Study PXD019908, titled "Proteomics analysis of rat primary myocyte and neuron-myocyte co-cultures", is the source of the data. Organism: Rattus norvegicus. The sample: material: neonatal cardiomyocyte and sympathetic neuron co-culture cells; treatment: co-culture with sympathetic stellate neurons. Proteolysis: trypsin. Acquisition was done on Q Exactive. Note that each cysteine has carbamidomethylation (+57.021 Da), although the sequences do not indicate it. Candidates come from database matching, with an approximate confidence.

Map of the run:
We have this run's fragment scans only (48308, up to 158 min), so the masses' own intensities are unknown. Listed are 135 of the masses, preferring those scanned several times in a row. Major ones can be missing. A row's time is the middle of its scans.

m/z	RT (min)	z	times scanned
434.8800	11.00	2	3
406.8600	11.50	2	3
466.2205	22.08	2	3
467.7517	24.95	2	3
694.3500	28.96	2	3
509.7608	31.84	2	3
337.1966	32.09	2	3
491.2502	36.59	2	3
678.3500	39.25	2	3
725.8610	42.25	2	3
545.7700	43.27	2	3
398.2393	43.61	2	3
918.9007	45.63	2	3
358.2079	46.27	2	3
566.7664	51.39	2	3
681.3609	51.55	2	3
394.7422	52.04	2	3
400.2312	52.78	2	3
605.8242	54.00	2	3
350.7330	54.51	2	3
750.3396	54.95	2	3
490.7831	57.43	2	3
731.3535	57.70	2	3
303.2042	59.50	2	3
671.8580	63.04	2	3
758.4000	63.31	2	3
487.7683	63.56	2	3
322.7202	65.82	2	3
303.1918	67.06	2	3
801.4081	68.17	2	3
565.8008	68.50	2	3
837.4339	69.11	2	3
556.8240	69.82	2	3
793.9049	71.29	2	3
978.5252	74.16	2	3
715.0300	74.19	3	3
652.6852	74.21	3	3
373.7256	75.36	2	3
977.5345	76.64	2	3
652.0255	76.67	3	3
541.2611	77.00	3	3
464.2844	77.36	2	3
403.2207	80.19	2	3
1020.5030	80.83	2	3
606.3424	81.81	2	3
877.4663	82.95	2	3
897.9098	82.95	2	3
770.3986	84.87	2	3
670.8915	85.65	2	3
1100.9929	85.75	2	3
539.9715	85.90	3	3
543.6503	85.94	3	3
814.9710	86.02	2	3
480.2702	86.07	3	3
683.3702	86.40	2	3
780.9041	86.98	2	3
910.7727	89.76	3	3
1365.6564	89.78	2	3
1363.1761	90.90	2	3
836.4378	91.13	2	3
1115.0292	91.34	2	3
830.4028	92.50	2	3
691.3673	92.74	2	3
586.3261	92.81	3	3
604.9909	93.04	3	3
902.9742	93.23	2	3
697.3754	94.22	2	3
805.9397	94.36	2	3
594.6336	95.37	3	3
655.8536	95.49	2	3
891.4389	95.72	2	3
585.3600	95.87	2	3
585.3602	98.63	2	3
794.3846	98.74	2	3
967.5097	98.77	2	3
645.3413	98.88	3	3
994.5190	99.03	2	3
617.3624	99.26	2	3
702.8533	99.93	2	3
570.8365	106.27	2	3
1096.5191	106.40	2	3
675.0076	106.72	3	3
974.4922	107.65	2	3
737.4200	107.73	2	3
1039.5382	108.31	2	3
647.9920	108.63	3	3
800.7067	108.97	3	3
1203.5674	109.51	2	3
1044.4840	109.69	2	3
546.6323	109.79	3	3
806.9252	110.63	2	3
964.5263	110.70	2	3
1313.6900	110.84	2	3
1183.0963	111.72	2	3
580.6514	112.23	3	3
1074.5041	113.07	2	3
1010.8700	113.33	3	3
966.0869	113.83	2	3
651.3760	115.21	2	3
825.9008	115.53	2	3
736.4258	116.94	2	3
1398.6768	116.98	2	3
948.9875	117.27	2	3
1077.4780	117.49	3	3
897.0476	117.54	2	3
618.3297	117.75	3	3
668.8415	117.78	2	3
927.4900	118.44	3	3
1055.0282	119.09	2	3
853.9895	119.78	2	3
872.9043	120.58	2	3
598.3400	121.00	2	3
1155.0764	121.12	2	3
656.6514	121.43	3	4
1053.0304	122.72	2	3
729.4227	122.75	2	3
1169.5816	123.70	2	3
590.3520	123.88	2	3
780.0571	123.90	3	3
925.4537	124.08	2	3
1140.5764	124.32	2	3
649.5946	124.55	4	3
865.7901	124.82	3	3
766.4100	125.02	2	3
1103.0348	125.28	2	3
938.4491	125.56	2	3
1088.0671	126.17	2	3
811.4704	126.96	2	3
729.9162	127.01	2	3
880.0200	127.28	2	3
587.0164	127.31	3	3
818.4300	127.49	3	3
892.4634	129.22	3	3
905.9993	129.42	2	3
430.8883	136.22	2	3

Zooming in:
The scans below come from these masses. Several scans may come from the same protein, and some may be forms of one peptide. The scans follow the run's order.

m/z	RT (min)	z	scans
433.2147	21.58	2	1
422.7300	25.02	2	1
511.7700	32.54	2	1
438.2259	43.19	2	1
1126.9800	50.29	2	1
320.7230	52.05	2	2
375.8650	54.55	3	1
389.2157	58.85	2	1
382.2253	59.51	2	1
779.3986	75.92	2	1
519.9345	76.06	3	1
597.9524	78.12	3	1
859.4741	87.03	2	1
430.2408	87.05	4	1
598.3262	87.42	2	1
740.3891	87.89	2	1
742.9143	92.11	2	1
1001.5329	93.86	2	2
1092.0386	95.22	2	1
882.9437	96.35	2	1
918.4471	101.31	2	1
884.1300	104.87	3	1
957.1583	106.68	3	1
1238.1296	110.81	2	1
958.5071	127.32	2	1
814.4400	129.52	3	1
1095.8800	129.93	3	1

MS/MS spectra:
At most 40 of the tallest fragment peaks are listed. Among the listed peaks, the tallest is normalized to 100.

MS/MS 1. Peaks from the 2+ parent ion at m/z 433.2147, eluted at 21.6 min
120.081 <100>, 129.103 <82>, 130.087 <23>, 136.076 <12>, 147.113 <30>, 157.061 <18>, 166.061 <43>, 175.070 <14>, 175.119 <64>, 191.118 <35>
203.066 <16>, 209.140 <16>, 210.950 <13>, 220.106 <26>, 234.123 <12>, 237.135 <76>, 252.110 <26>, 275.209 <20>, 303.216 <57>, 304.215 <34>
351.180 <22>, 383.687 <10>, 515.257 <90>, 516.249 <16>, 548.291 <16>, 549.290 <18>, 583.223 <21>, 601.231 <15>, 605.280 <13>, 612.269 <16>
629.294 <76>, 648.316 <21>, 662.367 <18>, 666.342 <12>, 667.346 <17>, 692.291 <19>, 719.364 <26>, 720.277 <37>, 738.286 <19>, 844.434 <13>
Fragment assignments: y1+ (175.119); a2+ (209.140); b2+ (237.135); b3+ (351.180); y7++ (383.687); y5+ (515.257); y6-NH3+ (612.269); y6+ (629.294)
Candidate: VHNPAGDR, high
Protein: Testin (Tes, Q2LAP6)

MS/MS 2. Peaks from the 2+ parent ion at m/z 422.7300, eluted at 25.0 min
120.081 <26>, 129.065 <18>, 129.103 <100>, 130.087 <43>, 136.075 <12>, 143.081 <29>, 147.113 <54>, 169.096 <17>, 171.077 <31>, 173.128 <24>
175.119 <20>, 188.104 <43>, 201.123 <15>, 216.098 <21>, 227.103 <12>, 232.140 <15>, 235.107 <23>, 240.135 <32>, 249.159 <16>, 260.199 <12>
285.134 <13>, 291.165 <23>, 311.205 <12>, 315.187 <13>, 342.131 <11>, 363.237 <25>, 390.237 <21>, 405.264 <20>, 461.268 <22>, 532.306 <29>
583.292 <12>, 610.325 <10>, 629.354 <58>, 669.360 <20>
Fragment assignments: y1-H2O+ (129.103); y1-NH3+ (130.087); y1+ (147.113); a2+ (188.104); b2+ (216.098); int PAA (240.135); y3+ (291.165); y7++ (315.187); y4+ (390.237); y5+ (461.268); y6+ (532.306); y7+ (629.354)
Candidate: NTPAAVGSK, very high
Protein: Testin (Tes, Q2LAP6)

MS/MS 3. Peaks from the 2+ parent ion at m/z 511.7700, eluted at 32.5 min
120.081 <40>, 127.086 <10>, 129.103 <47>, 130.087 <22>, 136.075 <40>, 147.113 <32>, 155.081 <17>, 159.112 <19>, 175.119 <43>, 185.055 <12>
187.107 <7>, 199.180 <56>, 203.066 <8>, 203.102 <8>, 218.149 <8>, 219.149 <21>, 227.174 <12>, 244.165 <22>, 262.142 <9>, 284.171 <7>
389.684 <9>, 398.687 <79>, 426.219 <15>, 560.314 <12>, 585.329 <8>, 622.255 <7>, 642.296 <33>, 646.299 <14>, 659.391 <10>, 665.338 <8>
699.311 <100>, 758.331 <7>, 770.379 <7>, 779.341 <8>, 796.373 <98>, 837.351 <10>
Fragment assignments: int PG-CO (127.086); int PG (155.081); y1+ (175.119); a2+ (199.180); b2+ (227.174); y7-H2O++ (389.684); y7++ (398.687); y3+ (426.219); int PGSENH (622.255); y5+ (642.296); y6+ (699.311); y7-NH3+ (779.341); y7+ (796.373)
Candidate: LLPGSENHR, very high
Protein: Proline-, glutamic acid- and leucine-rich protein 1 (Pelp1, Q56B11)

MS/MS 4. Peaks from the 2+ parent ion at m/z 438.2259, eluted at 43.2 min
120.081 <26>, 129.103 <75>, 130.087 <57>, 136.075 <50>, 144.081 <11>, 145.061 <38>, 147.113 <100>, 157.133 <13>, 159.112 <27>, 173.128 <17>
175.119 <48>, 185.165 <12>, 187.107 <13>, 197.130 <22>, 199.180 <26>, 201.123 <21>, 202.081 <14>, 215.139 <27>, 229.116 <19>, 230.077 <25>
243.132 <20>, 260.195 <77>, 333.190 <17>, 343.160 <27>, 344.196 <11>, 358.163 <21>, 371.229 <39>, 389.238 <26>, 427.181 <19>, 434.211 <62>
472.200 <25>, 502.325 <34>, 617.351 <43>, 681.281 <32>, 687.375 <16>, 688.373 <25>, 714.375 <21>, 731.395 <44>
Fragment assignments: y1-H2O+ (129.103); y1-NH3+ (130.087); b2+ (145.061); y1+ (147.113); y2+ (260.195); int NDL (343.160); int DLE (358.163); y3-H2O+ (371.229); y3+ (389.238); y4+ (502.325); y5+ (617.351); y6-NH3+ (714.375); y6+ (731.395)
Candidate: GSNDLEIK, very high
Protein: Collagen type V alpha 2 chain (Col5a2, A0ABK0LY08)

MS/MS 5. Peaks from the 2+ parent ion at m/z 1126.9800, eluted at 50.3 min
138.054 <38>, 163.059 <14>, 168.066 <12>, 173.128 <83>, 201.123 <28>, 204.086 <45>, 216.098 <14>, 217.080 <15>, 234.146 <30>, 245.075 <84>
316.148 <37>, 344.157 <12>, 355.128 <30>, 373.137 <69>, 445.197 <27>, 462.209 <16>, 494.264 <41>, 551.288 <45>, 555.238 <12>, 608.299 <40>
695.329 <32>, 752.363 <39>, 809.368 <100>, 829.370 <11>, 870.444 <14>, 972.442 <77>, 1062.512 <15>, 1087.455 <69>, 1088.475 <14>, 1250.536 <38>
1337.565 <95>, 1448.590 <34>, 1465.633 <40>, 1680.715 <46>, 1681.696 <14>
Fragment assignments: a2+ (173.128); b2+ (201.123); int QS (216.098); int DE-CO (217.080); y2+ (234.146); int DE (245.075); b3+ (316.148); int QSQ (344.157); int DEQ-H2O (355.128); int DEQ (373.137); b4+ (445.197); y4+ (494.264); y5+ (551.288); b5-H2O+ (555.238); y6+ (608.299); y7+ (695.329); y8+ (752.363); y9+ (809.368); y10+ (972.442); y11+ (1087.455); y12+ (1250.536); y13+ (1337.565); y14-NH3+ (1448.590); y14+ (1465.633); y16+ (1680.715)
Candidate: SIDEQSQQSYDYGGSGGPYSK, very high
Protein: Protein YIPF5 (Yipf5, Q5XID0)

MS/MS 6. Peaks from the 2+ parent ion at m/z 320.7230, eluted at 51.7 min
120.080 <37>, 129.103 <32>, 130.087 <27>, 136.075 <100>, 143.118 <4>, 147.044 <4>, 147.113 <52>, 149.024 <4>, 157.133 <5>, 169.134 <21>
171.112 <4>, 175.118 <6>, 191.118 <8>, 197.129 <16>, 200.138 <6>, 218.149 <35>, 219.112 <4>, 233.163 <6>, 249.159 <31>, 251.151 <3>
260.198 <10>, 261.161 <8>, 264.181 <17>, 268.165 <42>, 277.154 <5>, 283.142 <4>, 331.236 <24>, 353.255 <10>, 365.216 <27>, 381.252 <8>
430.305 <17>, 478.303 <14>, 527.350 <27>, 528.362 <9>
Fragment assignments: none
Candidate: no confident match

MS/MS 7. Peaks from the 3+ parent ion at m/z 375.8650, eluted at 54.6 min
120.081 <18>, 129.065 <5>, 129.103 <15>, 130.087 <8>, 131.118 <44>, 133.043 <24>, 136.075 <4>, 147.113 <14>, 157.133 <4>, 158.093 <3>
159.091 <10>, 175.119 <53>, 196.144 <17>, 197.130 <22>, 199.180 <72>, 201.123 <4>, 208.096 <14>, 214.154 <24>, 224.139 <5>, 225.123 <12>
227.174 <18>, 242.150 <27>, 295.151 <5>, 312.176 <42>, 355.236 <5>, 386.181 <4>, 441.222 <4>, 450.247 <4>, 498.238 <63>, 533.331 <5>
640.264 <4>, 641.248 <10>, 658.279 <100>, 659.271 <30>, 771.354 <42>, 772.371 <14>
Fragment assignments: imm. C(cam) (133.043); y1-NH3+ (158.093); y1+ (175.119); int LL-CO (199.180); a2+ (214.154); b2-H2O+ (224.139); b2-NH3+ (225.123); int LL (227.174); b2+ (242.150); y2-NH3+ (295.151); y2+ (312.176); b3+ (355.236); y6++ (386.181); y3+ (441.222); y4+ (498.238); y5-H2O+ (640.264); y5-NH3+ (641.248); y5+ (658.279); y6+ (771.354)
Candidate: LQLLCGEHR, very high
Protein: Metaxin-1 (Mtx1, A0A0G2JU49)

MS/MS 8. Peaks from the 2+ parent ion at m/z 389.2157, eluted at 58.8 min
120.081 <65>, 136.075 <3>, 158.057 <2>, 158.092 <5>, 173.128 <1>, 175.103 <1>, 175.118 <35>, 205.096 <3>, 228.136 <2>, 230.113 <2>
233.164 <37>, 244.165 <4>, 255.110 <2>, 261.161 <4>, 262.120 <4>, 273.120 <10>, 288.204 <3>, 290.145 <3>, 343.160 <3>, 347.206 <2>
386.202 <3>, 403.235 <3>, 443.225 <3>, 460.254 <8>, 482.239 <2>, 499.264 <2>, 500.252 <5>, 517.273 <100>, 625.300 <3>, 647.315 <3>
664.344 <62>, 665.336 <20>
Fragment assignments: imm. F (120.081); y1-NH3+ (158.092); y1+ (175.118); int FG (205.096); int GGL (228.136); a2+ (233.164); b2+ (261.161); int FGG (262.120); y2-NH3+ (273.120); y2+ (290.145); y3-NH3+ (386.202); y3+ (403.235); y4-NH3+ (443.225); y4+ (460.254); y5-H2O+ (499.264); y5-NH3+ (500.252); y5+ (517.273); y6-NH3+ (647.315); y6+ (664.344)
Candidate: IFGGLDR, very high
Protein: Acidic leucine-rich nuclear phosphoprotein 32 family member B (Anp32b, Q9EST6)

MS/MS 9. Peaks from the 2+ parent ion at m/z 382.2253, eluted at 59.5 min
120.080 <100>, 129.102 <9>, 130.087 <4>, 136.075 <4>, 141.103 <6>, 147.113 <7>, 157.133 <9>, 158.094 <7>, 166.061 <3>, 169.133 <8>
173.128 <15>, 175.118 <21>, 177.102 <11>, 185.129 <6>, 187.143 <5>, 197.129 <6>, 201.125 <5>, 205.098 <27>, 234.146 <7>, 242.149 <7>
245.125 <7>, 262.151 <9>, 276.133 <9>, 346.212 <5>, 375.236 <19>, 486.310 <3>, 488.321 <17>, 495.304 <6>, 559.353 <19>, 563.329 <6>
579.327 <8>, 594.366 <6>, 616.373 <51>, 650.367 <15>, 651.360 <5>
Fragment assignments: imm. F (120.080); int AL-CO (157.133); y1-NH3+ (158.094); int IS-CO (173.128); y1+ (175.118); a2+ (177.102); int AL (185.129); int IS (201.125); b2+ (205.098); int GAL (242.149); y2-NH3+ (245.125); y2+ (262.151); b3+ (276.133); y3+ (375.236); y4+ (488.321); y5+ (559.353); y6+ (616.373)
Candidate: FGALISR, very high
Protein: Proline-, glutamic acid- and leucine-rich protein 1 (Pelp1, Q56B11)

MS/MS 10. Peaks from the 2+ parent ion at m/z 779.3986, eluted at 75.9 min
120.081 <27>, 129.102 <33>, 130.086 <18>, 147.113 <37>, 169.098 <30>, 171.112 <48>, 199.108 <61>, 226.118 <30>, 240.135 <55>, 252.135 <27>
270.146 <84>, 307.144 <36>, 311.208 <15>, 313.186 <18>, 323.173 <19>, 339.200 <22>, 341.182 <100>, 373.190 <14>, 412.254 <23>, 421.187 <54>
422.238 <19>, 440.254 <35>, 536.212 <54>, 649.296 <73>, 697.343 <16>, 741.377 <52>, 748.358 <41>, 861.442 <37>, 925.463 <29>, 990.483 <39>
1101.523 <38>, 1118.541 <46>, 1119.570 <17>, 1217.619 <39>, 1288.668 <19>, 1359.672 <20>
Fragment assignments: y1-H2O+ (129.102); y1-NH3+ (130.086); y1+ (147.113); int PA (169.098); a2+ (171.112); b2+ (199.108); int PAA (240.135); b3-H2O+ (252.135); b3+ (270.146); y2+ (307.144); a4+ (313.186); b4-H2O+ (323.173); int PAAV (339.200); b4+ (341.182); a5+ (412.254); y3+ (421.187); b5-H2O+ (422.238); b5+ (440.254); y4+ (536.212); y5+ (649.296); b7+ (697.343); y6+ (748.358); y7+ (861.442); y8+ (990.483); y9-NH3+ (1101.523); y9+ (1118.541); y10+ (1217.619); y11+ (1288.668); y12+ (1359.672)
Candidate: TPAAVQELVLDNCK, very high
Protein: Acidic leucine-rich nuclear phosphoprotein 32 family member B (Anp32b, Q9EST6)

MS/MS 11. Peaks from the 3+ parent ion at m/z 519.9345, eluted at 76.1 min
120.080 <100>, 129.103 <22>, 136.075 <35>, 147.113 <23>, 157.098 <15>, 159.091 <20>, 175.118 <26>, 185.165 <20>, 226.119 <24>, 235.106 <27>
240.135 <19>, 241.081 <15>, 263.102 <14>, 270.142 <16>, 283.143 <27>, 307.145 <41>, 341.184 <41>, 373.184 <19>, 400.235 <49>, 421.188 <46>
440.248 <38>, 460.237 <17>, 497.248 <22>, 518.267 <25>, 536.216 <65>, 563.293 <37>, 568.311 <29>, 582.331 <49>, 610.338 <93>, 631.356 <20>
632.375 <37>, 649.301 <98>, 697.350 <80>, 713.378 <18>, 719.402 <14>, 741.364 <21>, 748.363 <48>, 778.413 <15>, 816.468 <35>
The same neutral mass as scan 10, at another charge and at about the same time. Recurring here: scan 10's b5+, b7+, y1+, y2+, y3+, y4+, y5+ and y6+.
Fragment assignments: y1-H2O+ (129.103); y1+ (147.113); int PAA (240.135); b3+ (270.142); y2+ (307.145); b4+ (341.184); y3+ (421.188); b5+ (440.248); y4+ (536.216); b6+ (568.311); y5+ (649.301); b7+ (697.350); y6+ (748.363)
Candidate: TPAAVQELVLDNCK, very high
Protein: Acidic leucine-rich nuclear phosphoprotein 32 family member B (Anp32b, Q9EST6)
Likely interfering peptide: NREPLMPSPQFIK/3 at m/z 519.61, with b4+ (497.248); b5+ (610.338); y5+ (632.375); y7+ (816.468)

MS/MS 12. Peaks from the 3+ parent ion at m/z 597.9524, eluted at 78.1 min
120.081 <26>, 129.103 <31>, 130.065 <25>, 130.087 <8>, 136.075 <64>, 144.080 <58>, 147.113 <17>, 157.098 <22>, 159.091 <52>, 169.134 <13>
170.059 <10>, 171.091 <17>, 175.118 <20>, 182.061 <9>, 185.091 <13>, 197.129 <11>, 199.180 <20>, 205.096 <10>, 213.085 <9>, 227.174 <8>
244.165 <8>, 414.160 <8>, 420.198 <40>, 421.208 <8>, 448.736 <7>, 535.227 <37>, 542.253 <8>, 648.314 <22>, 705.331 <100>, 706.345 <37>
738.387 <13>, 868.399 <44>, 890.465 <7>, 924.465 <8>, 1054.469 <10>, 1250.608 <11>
Fragment assignments: imm. Y (136.075); a2+ (157.098); imm. W (159.091); int PV-CO (169.134); y1+ (175.118); b2+ (185.091); int PV (197.129); int PD (213.085); b4+ (414.160); y3+ (420.198); y4+ (535.227); b5+ (542.253); y5+ (648.314); y6+ (705.331); b7+ (738.387); y7+ (868.399); b8+ (924.465); y8+ (1054.469); y10+ (1250.608)
Candidate: SPDNKPVWYGLDMNR, very high
Protein: Collagen type V alpha 2 chain (Col5a2, A0ABK0LY08)

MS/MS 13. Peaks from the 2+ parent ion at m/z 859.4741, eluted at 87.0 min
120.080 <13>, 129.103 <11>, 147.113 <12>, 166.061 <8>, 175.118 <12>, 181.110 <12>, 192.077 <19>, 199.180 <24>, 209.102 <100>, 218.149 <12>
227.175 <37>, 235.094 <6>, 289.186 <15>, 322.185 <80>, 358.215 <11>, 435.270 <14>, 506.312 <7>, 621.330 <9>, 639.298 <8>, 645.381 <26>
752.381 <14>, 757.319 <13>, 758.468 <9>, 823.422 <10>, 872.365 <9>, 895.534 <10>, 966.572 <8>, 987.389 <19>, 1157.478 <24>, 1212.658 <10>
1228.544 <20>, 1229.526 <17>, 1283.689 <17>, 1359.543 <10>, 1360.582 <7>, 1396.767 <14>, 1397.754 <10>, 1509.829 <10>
Fragment assignments: y1-H2O+ (129.103); y1+ (147.113); a2+ (181.110); int LL-CO (199.180); b2+ (209.102); y2+ (218.149); int LL (227.175); y3+ (289.186); b3+ (322.185); b4+ (435.270); b5+ (506.312); b6+ (621.330); y7+ (645.381); b7+ (752.381); y8+ (758.468); b8+ (823.422); y9+ (895.534); y10+ (966.572); y12+ (1212.658); y13+ (1283.689); y14+ (1396.767); y15+ (1509.829)
Candidate: AHLLADMAHISGLVAAK, very high
Protein: Serine hydroxymethyltransferase (Shmt2, A6HQW0)

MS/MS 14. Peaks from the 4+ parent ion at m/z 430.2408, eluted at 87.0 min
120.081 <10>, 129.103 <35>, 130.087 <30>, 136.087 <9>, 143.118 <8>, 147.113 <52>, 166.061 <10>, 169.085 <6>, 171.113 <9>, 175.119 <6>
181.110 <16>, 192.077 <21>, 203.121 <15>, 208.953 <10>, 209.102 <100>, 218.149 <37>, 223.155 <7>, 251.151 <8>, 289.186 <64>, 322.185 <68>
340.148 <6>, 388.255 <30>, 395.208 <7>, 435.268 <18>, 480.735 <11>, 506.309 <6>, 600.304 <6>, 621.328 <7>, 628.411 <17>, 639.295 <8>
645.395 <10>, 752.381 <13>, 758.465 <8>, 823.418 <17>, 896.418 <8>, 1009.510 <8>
The same neutral mass as scan 13, at another charge and at about the same time. Shared peaks include scan 13's b6+, b7+, b8+, y1+, y2+, y3+, y7+ and y8+.
Fragment assignments: y1-H2O+ (129.103); y1-NH3+ (130.087); int GL-CO (143.118); y1+ (147.113); int GL (171.113); a2+ (181.110); b2+ (209.102); y2+ (218.149); int HL-CO (223.155); int HL (251.151); y3+ (289.186); b3+ (322.185); y4+ (388.255); b4+ (435.268); b9++ (480.735); b5+ (506.309); b12-H2O++ (600.304); b6+ (621.328); y7+ (645.395); b7+ (752.381); y8+ (758.465); b8+ (823.418)
Candidate: AHLLADMAHISGLVAAK, very high
Protein: Serine hydroxymethyltransferase (Shmt2, A6HQW0)

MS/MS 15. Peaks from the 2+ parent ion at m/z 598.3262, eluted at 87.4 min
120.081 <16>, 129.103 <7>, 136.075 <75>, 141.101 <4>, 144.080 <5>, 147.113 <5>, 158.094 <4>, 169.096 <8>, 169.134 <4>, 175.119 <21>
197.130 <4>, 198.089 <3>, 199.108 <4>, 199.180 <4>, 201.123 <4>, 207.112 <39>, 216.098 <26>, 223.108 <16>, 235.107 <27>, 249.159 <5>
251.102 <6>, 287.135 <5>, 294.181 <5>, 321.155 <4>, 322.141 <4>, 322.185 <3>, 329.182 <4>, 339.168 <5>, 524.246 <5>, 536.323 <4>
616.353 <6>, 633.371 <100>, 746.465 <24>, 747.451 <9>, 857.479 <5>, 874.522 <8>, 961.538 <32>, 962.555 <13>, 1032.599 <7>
Fragment assignments: imm. F (120.081); imm. Y (136.075); y1-NH3+ (158.094); y1+ (175.119); int SQ-H2O (198.089); int PT (199.108); a2+ (207.112); int SQ (216.098); b2+ (235.107); int ASQ (287.135); b3+ (322.141); y2+ (322.185); int SQL (329.182); y4+ (536.323); y5-NH3+ (616.353); y5+ (633.371); y6+ (746.465); y7-NH3+ (857.479); y7+ (874.522); y8+ (961.538); y9+ (1032.599)
Candidate: YASQLPTLFR, very high
Protein: Proline-, glutamic acid- and leucine-rich protein 1 (Pelp1, Q56B11)

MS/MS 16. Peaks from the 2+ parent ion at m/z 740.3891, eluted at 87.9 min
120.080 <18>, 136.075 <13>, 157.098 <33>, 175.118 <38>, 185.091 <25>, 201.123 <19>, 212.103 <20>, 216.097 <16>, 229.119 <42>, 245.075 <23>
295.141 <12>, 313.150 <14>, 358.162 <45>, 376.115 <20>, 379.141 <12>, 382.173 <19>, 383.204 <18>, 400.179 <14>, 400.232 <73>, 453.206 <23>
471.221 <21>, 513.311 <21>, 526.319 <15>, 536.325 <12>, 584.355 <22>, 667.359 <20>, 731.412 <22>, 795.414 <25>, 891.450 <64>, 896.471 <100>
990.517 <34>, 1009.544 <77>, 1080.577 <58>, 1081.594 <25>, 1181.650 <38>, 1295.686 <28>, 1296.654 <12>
Fragment assignments: imm. F (120.080); a2+ (157.098); y1+ (175.118); b2+ (185.091); int PN (212.103); int NT (216.097); int PNT-H2O (295.141); int PNT (313.150); b4-H2O+ (382.173); b4+ (400.179); b5-H2O+ (453.206); b5+ (471.221); y4+ (536.325); y5+ (667.359); y6+ (795.414); y7+ (896.471); y8+ (1009.544); y9+ (1080.577); y10+ (1181.650); y11+ (1295.686)
Candidate: SPNTAITQMTFLR, high
Protein: Collagen type V alpha 2 chain (Col5a2, A0ABK0LY08)

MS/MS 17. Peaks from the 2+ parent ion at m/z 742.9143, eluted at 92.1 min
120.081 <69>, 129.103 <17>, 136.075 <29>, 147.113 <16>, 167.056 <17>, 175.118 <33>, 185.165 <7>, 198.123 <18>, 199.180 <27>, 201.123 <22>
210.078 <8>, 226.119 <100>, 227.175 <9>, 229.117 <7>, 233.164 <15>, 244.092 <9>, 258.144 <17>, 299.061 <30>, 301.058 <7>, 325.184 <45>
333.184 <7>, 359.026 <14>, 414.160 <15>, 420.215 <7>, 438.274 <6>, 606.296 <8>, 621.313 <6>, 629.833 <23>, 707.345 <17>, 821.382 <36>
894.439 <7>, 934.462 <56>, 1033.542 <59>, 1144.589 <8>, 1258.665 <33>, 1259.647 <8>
Fragment assignments: y1+ (175.118); int PQ-CO (198.123); a2+ (199.180); int PQ (226.119); b2+ (227.175); int PQV (325.184); y3+ (333.184); y4+ (420.215); y5+ (606.296); y11-NH3++ (621.313); y11++ (629.833); y6+ (707.345); y7+ (821.382); y8+ (934.462); y9+ (1033.542); y10-NH3+ (1144.589); y11+ (1258.665)
Candidate: LLPQVLNTWSTGR, very high
Protein: Proline-, glutamic acid- and leucine-rich protein 1 (Pelp1, Q56B11)

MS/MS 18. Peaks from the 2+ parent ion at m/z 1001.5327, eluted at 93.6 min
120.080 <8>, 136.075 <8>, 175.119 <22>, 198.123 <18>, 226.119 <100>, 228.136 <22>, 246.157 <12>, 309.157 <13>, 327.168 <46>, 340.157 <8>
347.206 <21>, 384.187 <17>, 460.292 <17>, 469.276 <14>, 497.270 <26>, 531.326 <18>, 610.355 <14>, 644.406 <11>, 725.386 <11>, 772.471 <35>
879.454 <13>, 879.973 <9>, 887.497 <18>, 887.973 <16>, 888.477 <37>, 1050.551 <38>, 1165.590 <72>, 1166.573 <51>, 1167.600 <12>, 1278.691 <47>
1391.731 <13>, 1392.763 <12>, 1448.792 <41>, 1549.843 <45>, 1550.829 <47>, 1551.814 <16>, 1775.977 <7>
Fragment assignments: imm. Y (136.075); y1+ (175.119); int PQ-CO (198.123); int PQ (226.119); b2+ (228.136); y2+ (246.157); int PQT-H2O (309.157); int PQT (327.168); y3+ (347.206); int PQTG (384.187); y4+ (460.292); int PQTGL (497.270); y5+ (531.326); int PQTGLI (610.355); y6+ (644.406); y7+ (772.471); y16-NH3++ (879.454); y8+ (887.497); y16++ (887.973); y9+ (1050.551); y10+ (1165.590); y11+ (1278.691); y12+ (1391.731); y13+ (1448.792); y14+ (1549.843)
Candidate: LNPQTGLIDYDQLALTAR, very high
Protein: Serine hydroxymethyltransferase (Shmt2, A6HQW0)

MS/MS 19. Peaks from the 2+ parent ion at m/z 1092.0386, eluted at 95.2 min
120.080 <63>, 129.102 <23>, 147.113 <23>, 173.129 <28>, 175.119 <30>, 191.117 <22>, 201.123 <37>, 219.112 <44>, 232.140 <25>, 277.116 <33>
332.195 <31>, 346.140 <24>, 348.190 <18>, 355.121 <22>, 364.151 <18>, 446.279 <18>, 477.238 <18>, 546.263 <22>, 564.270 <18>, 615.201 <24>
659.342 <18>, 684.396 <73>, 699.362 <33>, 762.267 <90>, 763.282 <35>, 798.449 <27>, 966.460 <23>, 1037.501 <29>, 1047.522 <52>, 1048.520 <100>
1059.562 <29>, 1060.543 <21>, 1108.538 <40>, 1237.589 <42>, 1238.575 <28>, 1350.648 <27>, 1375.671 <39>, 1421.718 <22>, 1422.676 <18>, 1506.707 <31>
Fragment assignments: imm. F (120.080); y1-H2O+ (129.102); y1+ (147.113); a2+ (173.129); b2+ (201.123); int FE (277.116); int FES-H2O (346.140); b3+ (348.190); int FES (364.151); b4+ (477.238); b5-H2O+ (546.263); b5+ (564.270); b6-H2O+ (659.342); y6+ (684.396); y7+ (798.449); y19++ (1048.520); y10+ (1059.562); y13+ (1375.671); y14+ (1506.707)
Candidate: SLFESIMSTQSSSNPNNVLK, very high
Protein: Phosphoribosylformylglycinamidine synthase (Pfas, D4AB17)

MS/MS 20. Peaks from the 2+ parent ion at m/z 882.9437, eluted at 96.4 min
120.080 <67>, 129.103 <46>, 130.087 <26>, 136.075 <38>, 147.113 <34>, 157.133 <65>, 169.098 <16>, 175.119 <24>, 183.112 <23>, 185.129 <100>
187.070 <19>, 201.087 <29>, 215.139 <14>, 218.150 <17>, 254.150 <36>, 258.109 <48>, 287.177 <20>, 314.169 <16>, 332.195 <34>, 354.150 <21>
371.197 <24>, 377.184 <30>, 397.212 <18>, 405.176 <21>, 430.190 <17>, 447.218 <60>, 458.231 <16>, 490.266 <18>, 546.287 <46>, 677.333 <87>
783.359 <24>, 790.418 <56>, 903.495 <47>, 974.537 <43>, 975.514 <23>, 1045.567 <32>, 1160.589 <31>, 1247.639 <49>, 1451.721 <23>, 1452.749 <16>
Fragment assignments: imm. F (120.080); y1-H2O+ (129.103); y1-NH3+ (130.087); y1+ (147.113); a2+ (157.133); b2+ (185.129); int EG (187.070); int AE (201.087); y2+ (218.150); int AEG (258.109); b3+ (314.169); y3+ (332.195); b4+ (371.197); int AEGF (405.176); y4-NH3+ (430.190); y4+ (447.218); y5+ (546.287); y6+ (677.333); y7+ (790.418); y8+ (903.495); y9+ (974.537); y10+ (1045.567); y11+ (1160.589); y12+ (1247.639); y14+ (1451.721)
Candidate: IAEGFSDAALIMVDNAK, very high
Protein: ER membrane protein complex subunit 8 (Emc8, Q5FVL2)

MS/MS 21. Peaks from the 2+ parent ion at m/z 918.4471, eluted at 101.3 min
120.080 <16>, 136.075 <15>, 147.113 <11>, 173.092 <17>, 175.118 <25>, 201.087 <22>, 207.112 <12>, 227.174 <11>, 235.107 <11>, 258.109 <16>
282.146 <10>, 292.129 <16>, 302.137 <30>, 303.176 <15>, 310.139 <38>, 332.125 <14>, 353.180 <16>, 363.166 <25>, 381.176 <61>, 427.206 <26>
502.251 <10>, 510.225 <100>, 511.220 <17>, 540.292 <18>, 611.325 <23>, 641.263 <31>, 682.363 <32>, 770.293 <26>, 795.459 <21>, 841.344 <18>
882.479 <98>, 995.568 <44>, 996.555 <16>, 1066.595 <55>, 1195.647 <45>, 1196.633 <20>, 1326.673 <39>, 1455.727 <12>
Fragment assignments: int TA (173.092); y1+ (175.118); int AE (201.087); a3+ (282.146); b3-H2O+ (292.129); int TAE (302.137); b3+ (310.139); int AEM (332.125); a4+ (353.180); b4-H2O+ (363.166); b4+ (381.176); y3+ (427.206); b5+ (510.225); y4+ (540.292); y5+ (611.325); b6+ (641.263); y6+ (682.363); b7+ (770.293); y7+ (795.459); b8+ (841.344); y8+ (882.479); y9+ (995.568); y10+ (1066.595); y11+ (1195.647); y12+ (1326.673); y13+ (1455.727)
Candidate: (pyro)-QPTAEMEAISLAALHDR, very high
Protein: Phosphoribosylformylglycinamidine synthase (Pfas, D4AB17)

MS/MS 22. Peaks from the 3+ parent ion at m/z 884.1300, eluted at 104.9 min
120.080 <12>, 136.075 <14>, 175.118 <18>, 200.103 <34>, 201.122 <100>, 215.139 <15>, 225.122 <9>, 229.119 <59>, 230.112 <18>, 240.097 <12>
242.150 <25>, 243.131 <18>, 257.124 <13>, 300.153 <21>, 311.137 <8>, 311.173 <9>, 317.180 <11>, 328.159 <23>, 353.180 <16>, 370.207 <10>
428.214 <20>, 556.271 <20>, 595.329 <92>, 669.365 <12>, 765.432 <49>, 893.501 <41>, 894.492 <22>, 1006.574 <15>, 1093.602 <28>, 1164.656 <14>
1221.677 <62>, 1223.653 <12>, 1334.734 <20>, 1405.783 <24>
Fragment assignments: y1+ (175.118); int AQ (200.103); a2+ (201.122); b2+ (229.119); int QL (242.150); int QQ (257.124); b3+ (300.153); int AQQ (328.159); int QQL (370.207); b4+ (428.214); b5+ (556.271); y5+ (595.329); b6+ (669.365); y7+ (765.432); y8+ (893.501); y9+ (1006.574); y10+ (1093.602); y11+ (1164.656); y12+ (1221.677); y13+ (1334.734); y14+ (1405.783)
Candidate: DIAQQLQSTCVALGASIQGLPSHVR at M+1, very high
Protein: Perilipin (Plin3, A0A8I6A147)

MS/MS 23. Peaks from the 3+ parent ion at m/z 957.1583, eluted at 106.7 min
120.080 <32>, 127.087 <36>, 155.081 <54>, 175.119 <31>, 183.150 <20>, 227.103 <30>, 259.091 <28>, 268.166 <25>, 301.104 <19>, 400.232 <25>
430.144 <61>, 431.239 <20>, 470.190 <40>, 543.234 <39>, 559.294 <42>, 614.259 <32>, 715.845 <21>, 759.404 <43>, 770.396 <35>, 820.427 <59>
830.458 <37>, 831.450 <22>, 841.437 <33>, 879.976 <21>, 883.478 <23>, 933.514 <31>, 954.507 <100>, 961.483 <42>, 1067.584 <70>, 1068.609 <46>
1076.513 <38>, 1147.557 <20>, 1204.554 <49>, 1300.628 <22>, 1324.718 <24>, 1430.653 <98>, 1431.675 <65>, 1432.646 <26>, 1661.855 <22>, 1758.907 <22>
Fragment assignments: y1+ (175.119); a2+ (183.150); int PE (227.103); y3+ (431.239); int PEGAD (470.190); y4+ (559.294); y13++ (715.845); y6+ (759.404); b7+ (770.396); y7+ (830.458); b8+ (883.478); b9+ (954.507); y8+ (961.483); b10+ (1067.584); y9+ (1076.513); y10+ (1147.557); y11+ (1204.554); y13+ (1430.653)
Candidate: LPLTDTELALIATSPEGADMASLQQQR, very high
Protein: Perilipin (Plin3, A0A8I6A147)

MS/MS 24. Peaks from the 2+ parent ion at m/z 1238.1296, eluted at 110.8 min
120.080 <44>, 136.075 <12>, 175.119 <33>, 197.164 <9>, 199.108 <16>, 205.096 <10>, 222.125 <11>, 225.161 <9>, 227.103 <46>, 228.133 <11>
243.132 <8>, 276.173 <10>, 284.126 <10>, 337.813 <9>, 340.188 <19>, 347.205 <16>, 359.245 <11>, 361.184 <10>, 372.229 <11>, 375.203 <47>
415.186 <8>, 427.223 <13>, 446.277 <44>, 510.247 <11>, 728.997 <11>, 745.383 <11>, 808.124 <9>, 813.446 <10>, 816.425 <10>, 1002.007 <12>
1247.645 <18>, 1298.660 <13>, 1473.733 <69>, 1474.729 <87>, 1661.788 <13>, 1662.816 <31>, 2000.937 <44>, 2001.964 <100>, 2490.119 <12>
Fragment assignments: imm. F (120.080); y1+ (175.119); int PEG (284.126); int PEL (340.188); a4+ (347.205); y3+ (359.245); b4+ (375.203); int STPE (415.186); y6+ (745.383); b8+ (813.446); y7+ (816.425); y11+ (1247.645); y13+ (1473.733); y13+ iso1 (1474.729); y15+ (1661.788)
Candidate: GLFGVPELSTPEGFQVAQEEALR at M+1, high
Protein: Mitochondrial intermediate peptidase (Mipep, Q01992)

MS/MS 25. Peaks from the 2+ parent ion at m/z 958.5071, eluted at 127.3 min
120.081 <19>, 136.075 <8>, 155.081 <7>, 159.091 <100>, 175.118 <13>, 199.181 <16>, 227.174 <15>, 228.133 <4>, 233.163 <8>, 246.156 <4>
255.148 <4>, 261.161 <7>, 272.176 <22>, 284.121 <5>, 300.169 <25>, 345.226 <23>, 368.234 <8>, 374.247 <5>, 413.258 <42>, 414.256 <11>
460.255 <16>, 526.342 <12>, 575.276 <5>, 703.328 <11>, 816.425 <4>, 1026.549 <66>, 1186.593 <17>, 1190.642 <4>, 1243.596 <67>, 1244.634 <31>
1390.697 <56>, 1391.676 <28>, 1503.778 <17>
Fragment assignments: imm. F (120.081); imm. W (159.091); y1+ (175.118); a2+ (199.181); b2+ (227.174); int LF-CO (233.163); y2+ (246.156); int LF (261.161); y3+ (345.226); b3+ (413.258); y4+ (460.255); b4+ (526.342); y5+ (575.276); y6+ (703.328); y7+ (816.425); y9+ (1026.549); y10+ (1186.593); y11+ (1243.596); y12+ (1390.697); y13+ (1503.778)
Candidate: LLWLFGCPLLQDDVAR, very high
Protein: Phosphoribosylformylglycinamidine synthase (Pfas, D4AB17)

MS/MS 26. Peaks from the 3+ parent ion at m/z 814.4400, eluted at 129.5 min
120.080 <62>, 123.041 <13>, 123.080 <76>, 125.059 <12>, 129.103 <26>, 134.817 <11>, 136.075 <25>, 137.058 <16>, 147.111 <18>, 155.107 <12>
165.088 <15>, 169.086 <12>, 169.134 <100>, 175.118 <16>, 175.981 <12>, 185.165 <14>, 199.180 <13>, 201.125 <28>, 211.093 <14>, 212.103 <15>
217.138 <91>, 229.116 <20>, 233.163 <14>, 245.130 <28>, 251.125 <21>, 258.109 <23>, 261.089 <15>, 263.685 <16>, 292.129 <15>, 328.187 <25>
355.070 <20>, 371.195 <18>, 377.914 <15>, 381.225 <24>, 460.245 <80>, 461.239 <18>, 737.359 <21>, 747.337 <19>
Fragment assignments: none
Candidate: unknown

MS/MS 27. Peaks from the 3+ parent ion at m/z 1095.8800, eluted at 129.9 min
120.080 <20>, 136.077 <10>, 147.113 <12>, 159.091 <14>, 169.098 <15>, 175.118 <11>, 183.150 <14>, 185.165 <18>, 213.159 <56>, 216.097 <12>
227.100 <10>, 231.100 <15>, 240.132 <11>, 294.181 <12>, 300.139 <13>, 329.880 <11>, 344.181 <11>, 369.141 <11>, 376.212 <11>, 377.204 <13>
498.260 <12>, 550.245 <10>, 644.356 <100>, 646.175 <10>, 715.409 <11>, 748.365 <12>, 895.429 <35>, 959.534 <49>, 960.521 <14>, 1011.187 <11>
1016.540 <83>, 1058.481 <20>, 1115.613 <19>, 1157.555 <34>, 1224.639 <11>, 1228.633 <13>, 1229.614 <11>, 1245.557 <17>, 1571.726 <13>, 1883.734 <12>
Fragment assignments: imm. F (120.080); imm. Y (136.077); y1+ (147.113); imm. W (159.091); int PA (169.098); int LV-CO (185.165); int LV (213.159); int NT (216.097); int TE (231.100); int PAM (300.139); int ITE (344.181); y3+ (377.204); int PGITE (498.260); y6+ (644.356); y7+ (715.409); b7-H2O+ (748.365); b8+ (895.429); y9+ (959.534); y10+ (1016.540); b9+ (1058.481); y11+ (1115.613); b10+ (1157.555); b14+ (1571.726)
Candidate: DALEHTVEYVAQNTPAMWLVGPFAPGITEK at M+1, high
Protein: Perilipin (Plin3, A0A8I6A147)

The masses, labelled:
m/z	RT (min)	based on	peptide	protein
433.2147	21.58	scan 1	VHNPAGDR	Tes
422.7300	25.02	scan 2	NTPAAVGSK	Tes
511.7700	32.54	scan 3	LLPGSENHR	Pelp1
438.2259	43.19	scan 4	GSNDLEIK	Col5a2
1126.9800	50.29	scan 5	SIDEQSQQSYDYGGSGGPYSK	Yipf5
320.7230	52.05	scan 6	not assigned	-
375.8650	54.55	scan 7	LQLLCGEHR	Mtx1
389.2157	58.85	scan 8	IFGGLDR	Anp32b
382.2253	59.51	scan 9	FGALISR	Pelp1
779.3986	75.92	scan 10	TPAAVQELVLDNCK	Anp32b
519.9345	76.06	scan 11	TPAAVQELVLDNCK	Anp32b
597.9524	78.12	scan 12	SPDNKPVWYGLDMNR	Col5a2
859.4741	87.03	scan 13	AHLLADMAHISGLVAAK	Shmt2
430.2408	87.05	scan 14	AHLLADMAHISGLVAAK	Shmt2
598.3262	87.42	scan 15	YASQLPTLFR	Pelp1
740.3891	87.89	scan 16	SPNTAITQMTFLR	Col5a2
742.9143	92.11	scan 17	LLPQVLNTWSTGR	Pelp1
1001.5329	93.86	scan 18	LNPQTGLIDYDQLALTAR	Shmt2
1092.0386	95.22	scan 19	SLFESIMSTQSSSNPNNVLK	Pfas
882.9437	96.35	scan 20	IAEGFSDAALIMVDNAK	Emc8
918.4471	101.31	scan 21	(pyro)-QPTAEMEAISLAALHDR	Pfas
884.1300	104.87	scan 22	DIAQQLQSTCVALGASIQGLPSHVR at M+1	Plin3
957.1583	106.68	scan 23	LPLTDTELALIATSPEGADMASLQQQR	Plin3
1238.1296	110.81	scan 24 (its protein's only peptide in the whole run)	GLFGVPELSTPEGFQVAQEEALR at M+1	Mipep (rests on one peptide)
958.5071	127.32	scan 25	LLWLFGCPLLQDDVAR	Pfas
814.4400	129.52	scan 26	not assigned	-
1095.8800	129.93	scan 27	DALEHTVEYVAQNTPAMWLVGPFAPGITEK at M+1	Plin3

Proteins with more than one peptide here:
- Scans 1 and 2: 2 peptides of Testin (Tes, Q2LAP6). These scans cover residues 205-221 of its 419 residues.
- Scans 3, 9, 15 and 17: 4 peptides of Proline-, glutamic acid- and leucine-rich protein 1 (Pelp1, Q56B11). These scans cover residues 161-170, 395-414 and 735-743 of its 1130 residues.
- Scans 4, 12 and 16: 3 peptides of Collagen type V alpha 2 chain (Col5a2, A0ABK0LY08). These scans cover residues 1356-1370, 1381-1393 and 1429-1436 of its 1501 residues.
- Scans 8, 10 and 11: 2 peptides of Acidic leucine-rich nuclear phosphoprotein 32 family member B (Anp32b, Q9EST6). These scans cover residues 15-28 and 76-82 of its 272 residues.
- Scans 13, 14 and 18: 2 peptides of Serine hydroxymethyltransferase (Shmt2, A6HQW0). These scans cover residues 197-214 and 246-262 of its 521 residues.
- Scans 19, 21 and 25: 3 peptides of Phosphoribosylformylglycinamidine synthase (Pfas, D4AB17). These scans cover residues 60-75, 132-148 and 249-268 of its 1337 residues.
- Scans 22, 23 and 27: 3 peptides of Perilipin (Plin3, A0A8I6A147). These scans cover residues 214-240, 342-366 and 409-438 of its 443 residues.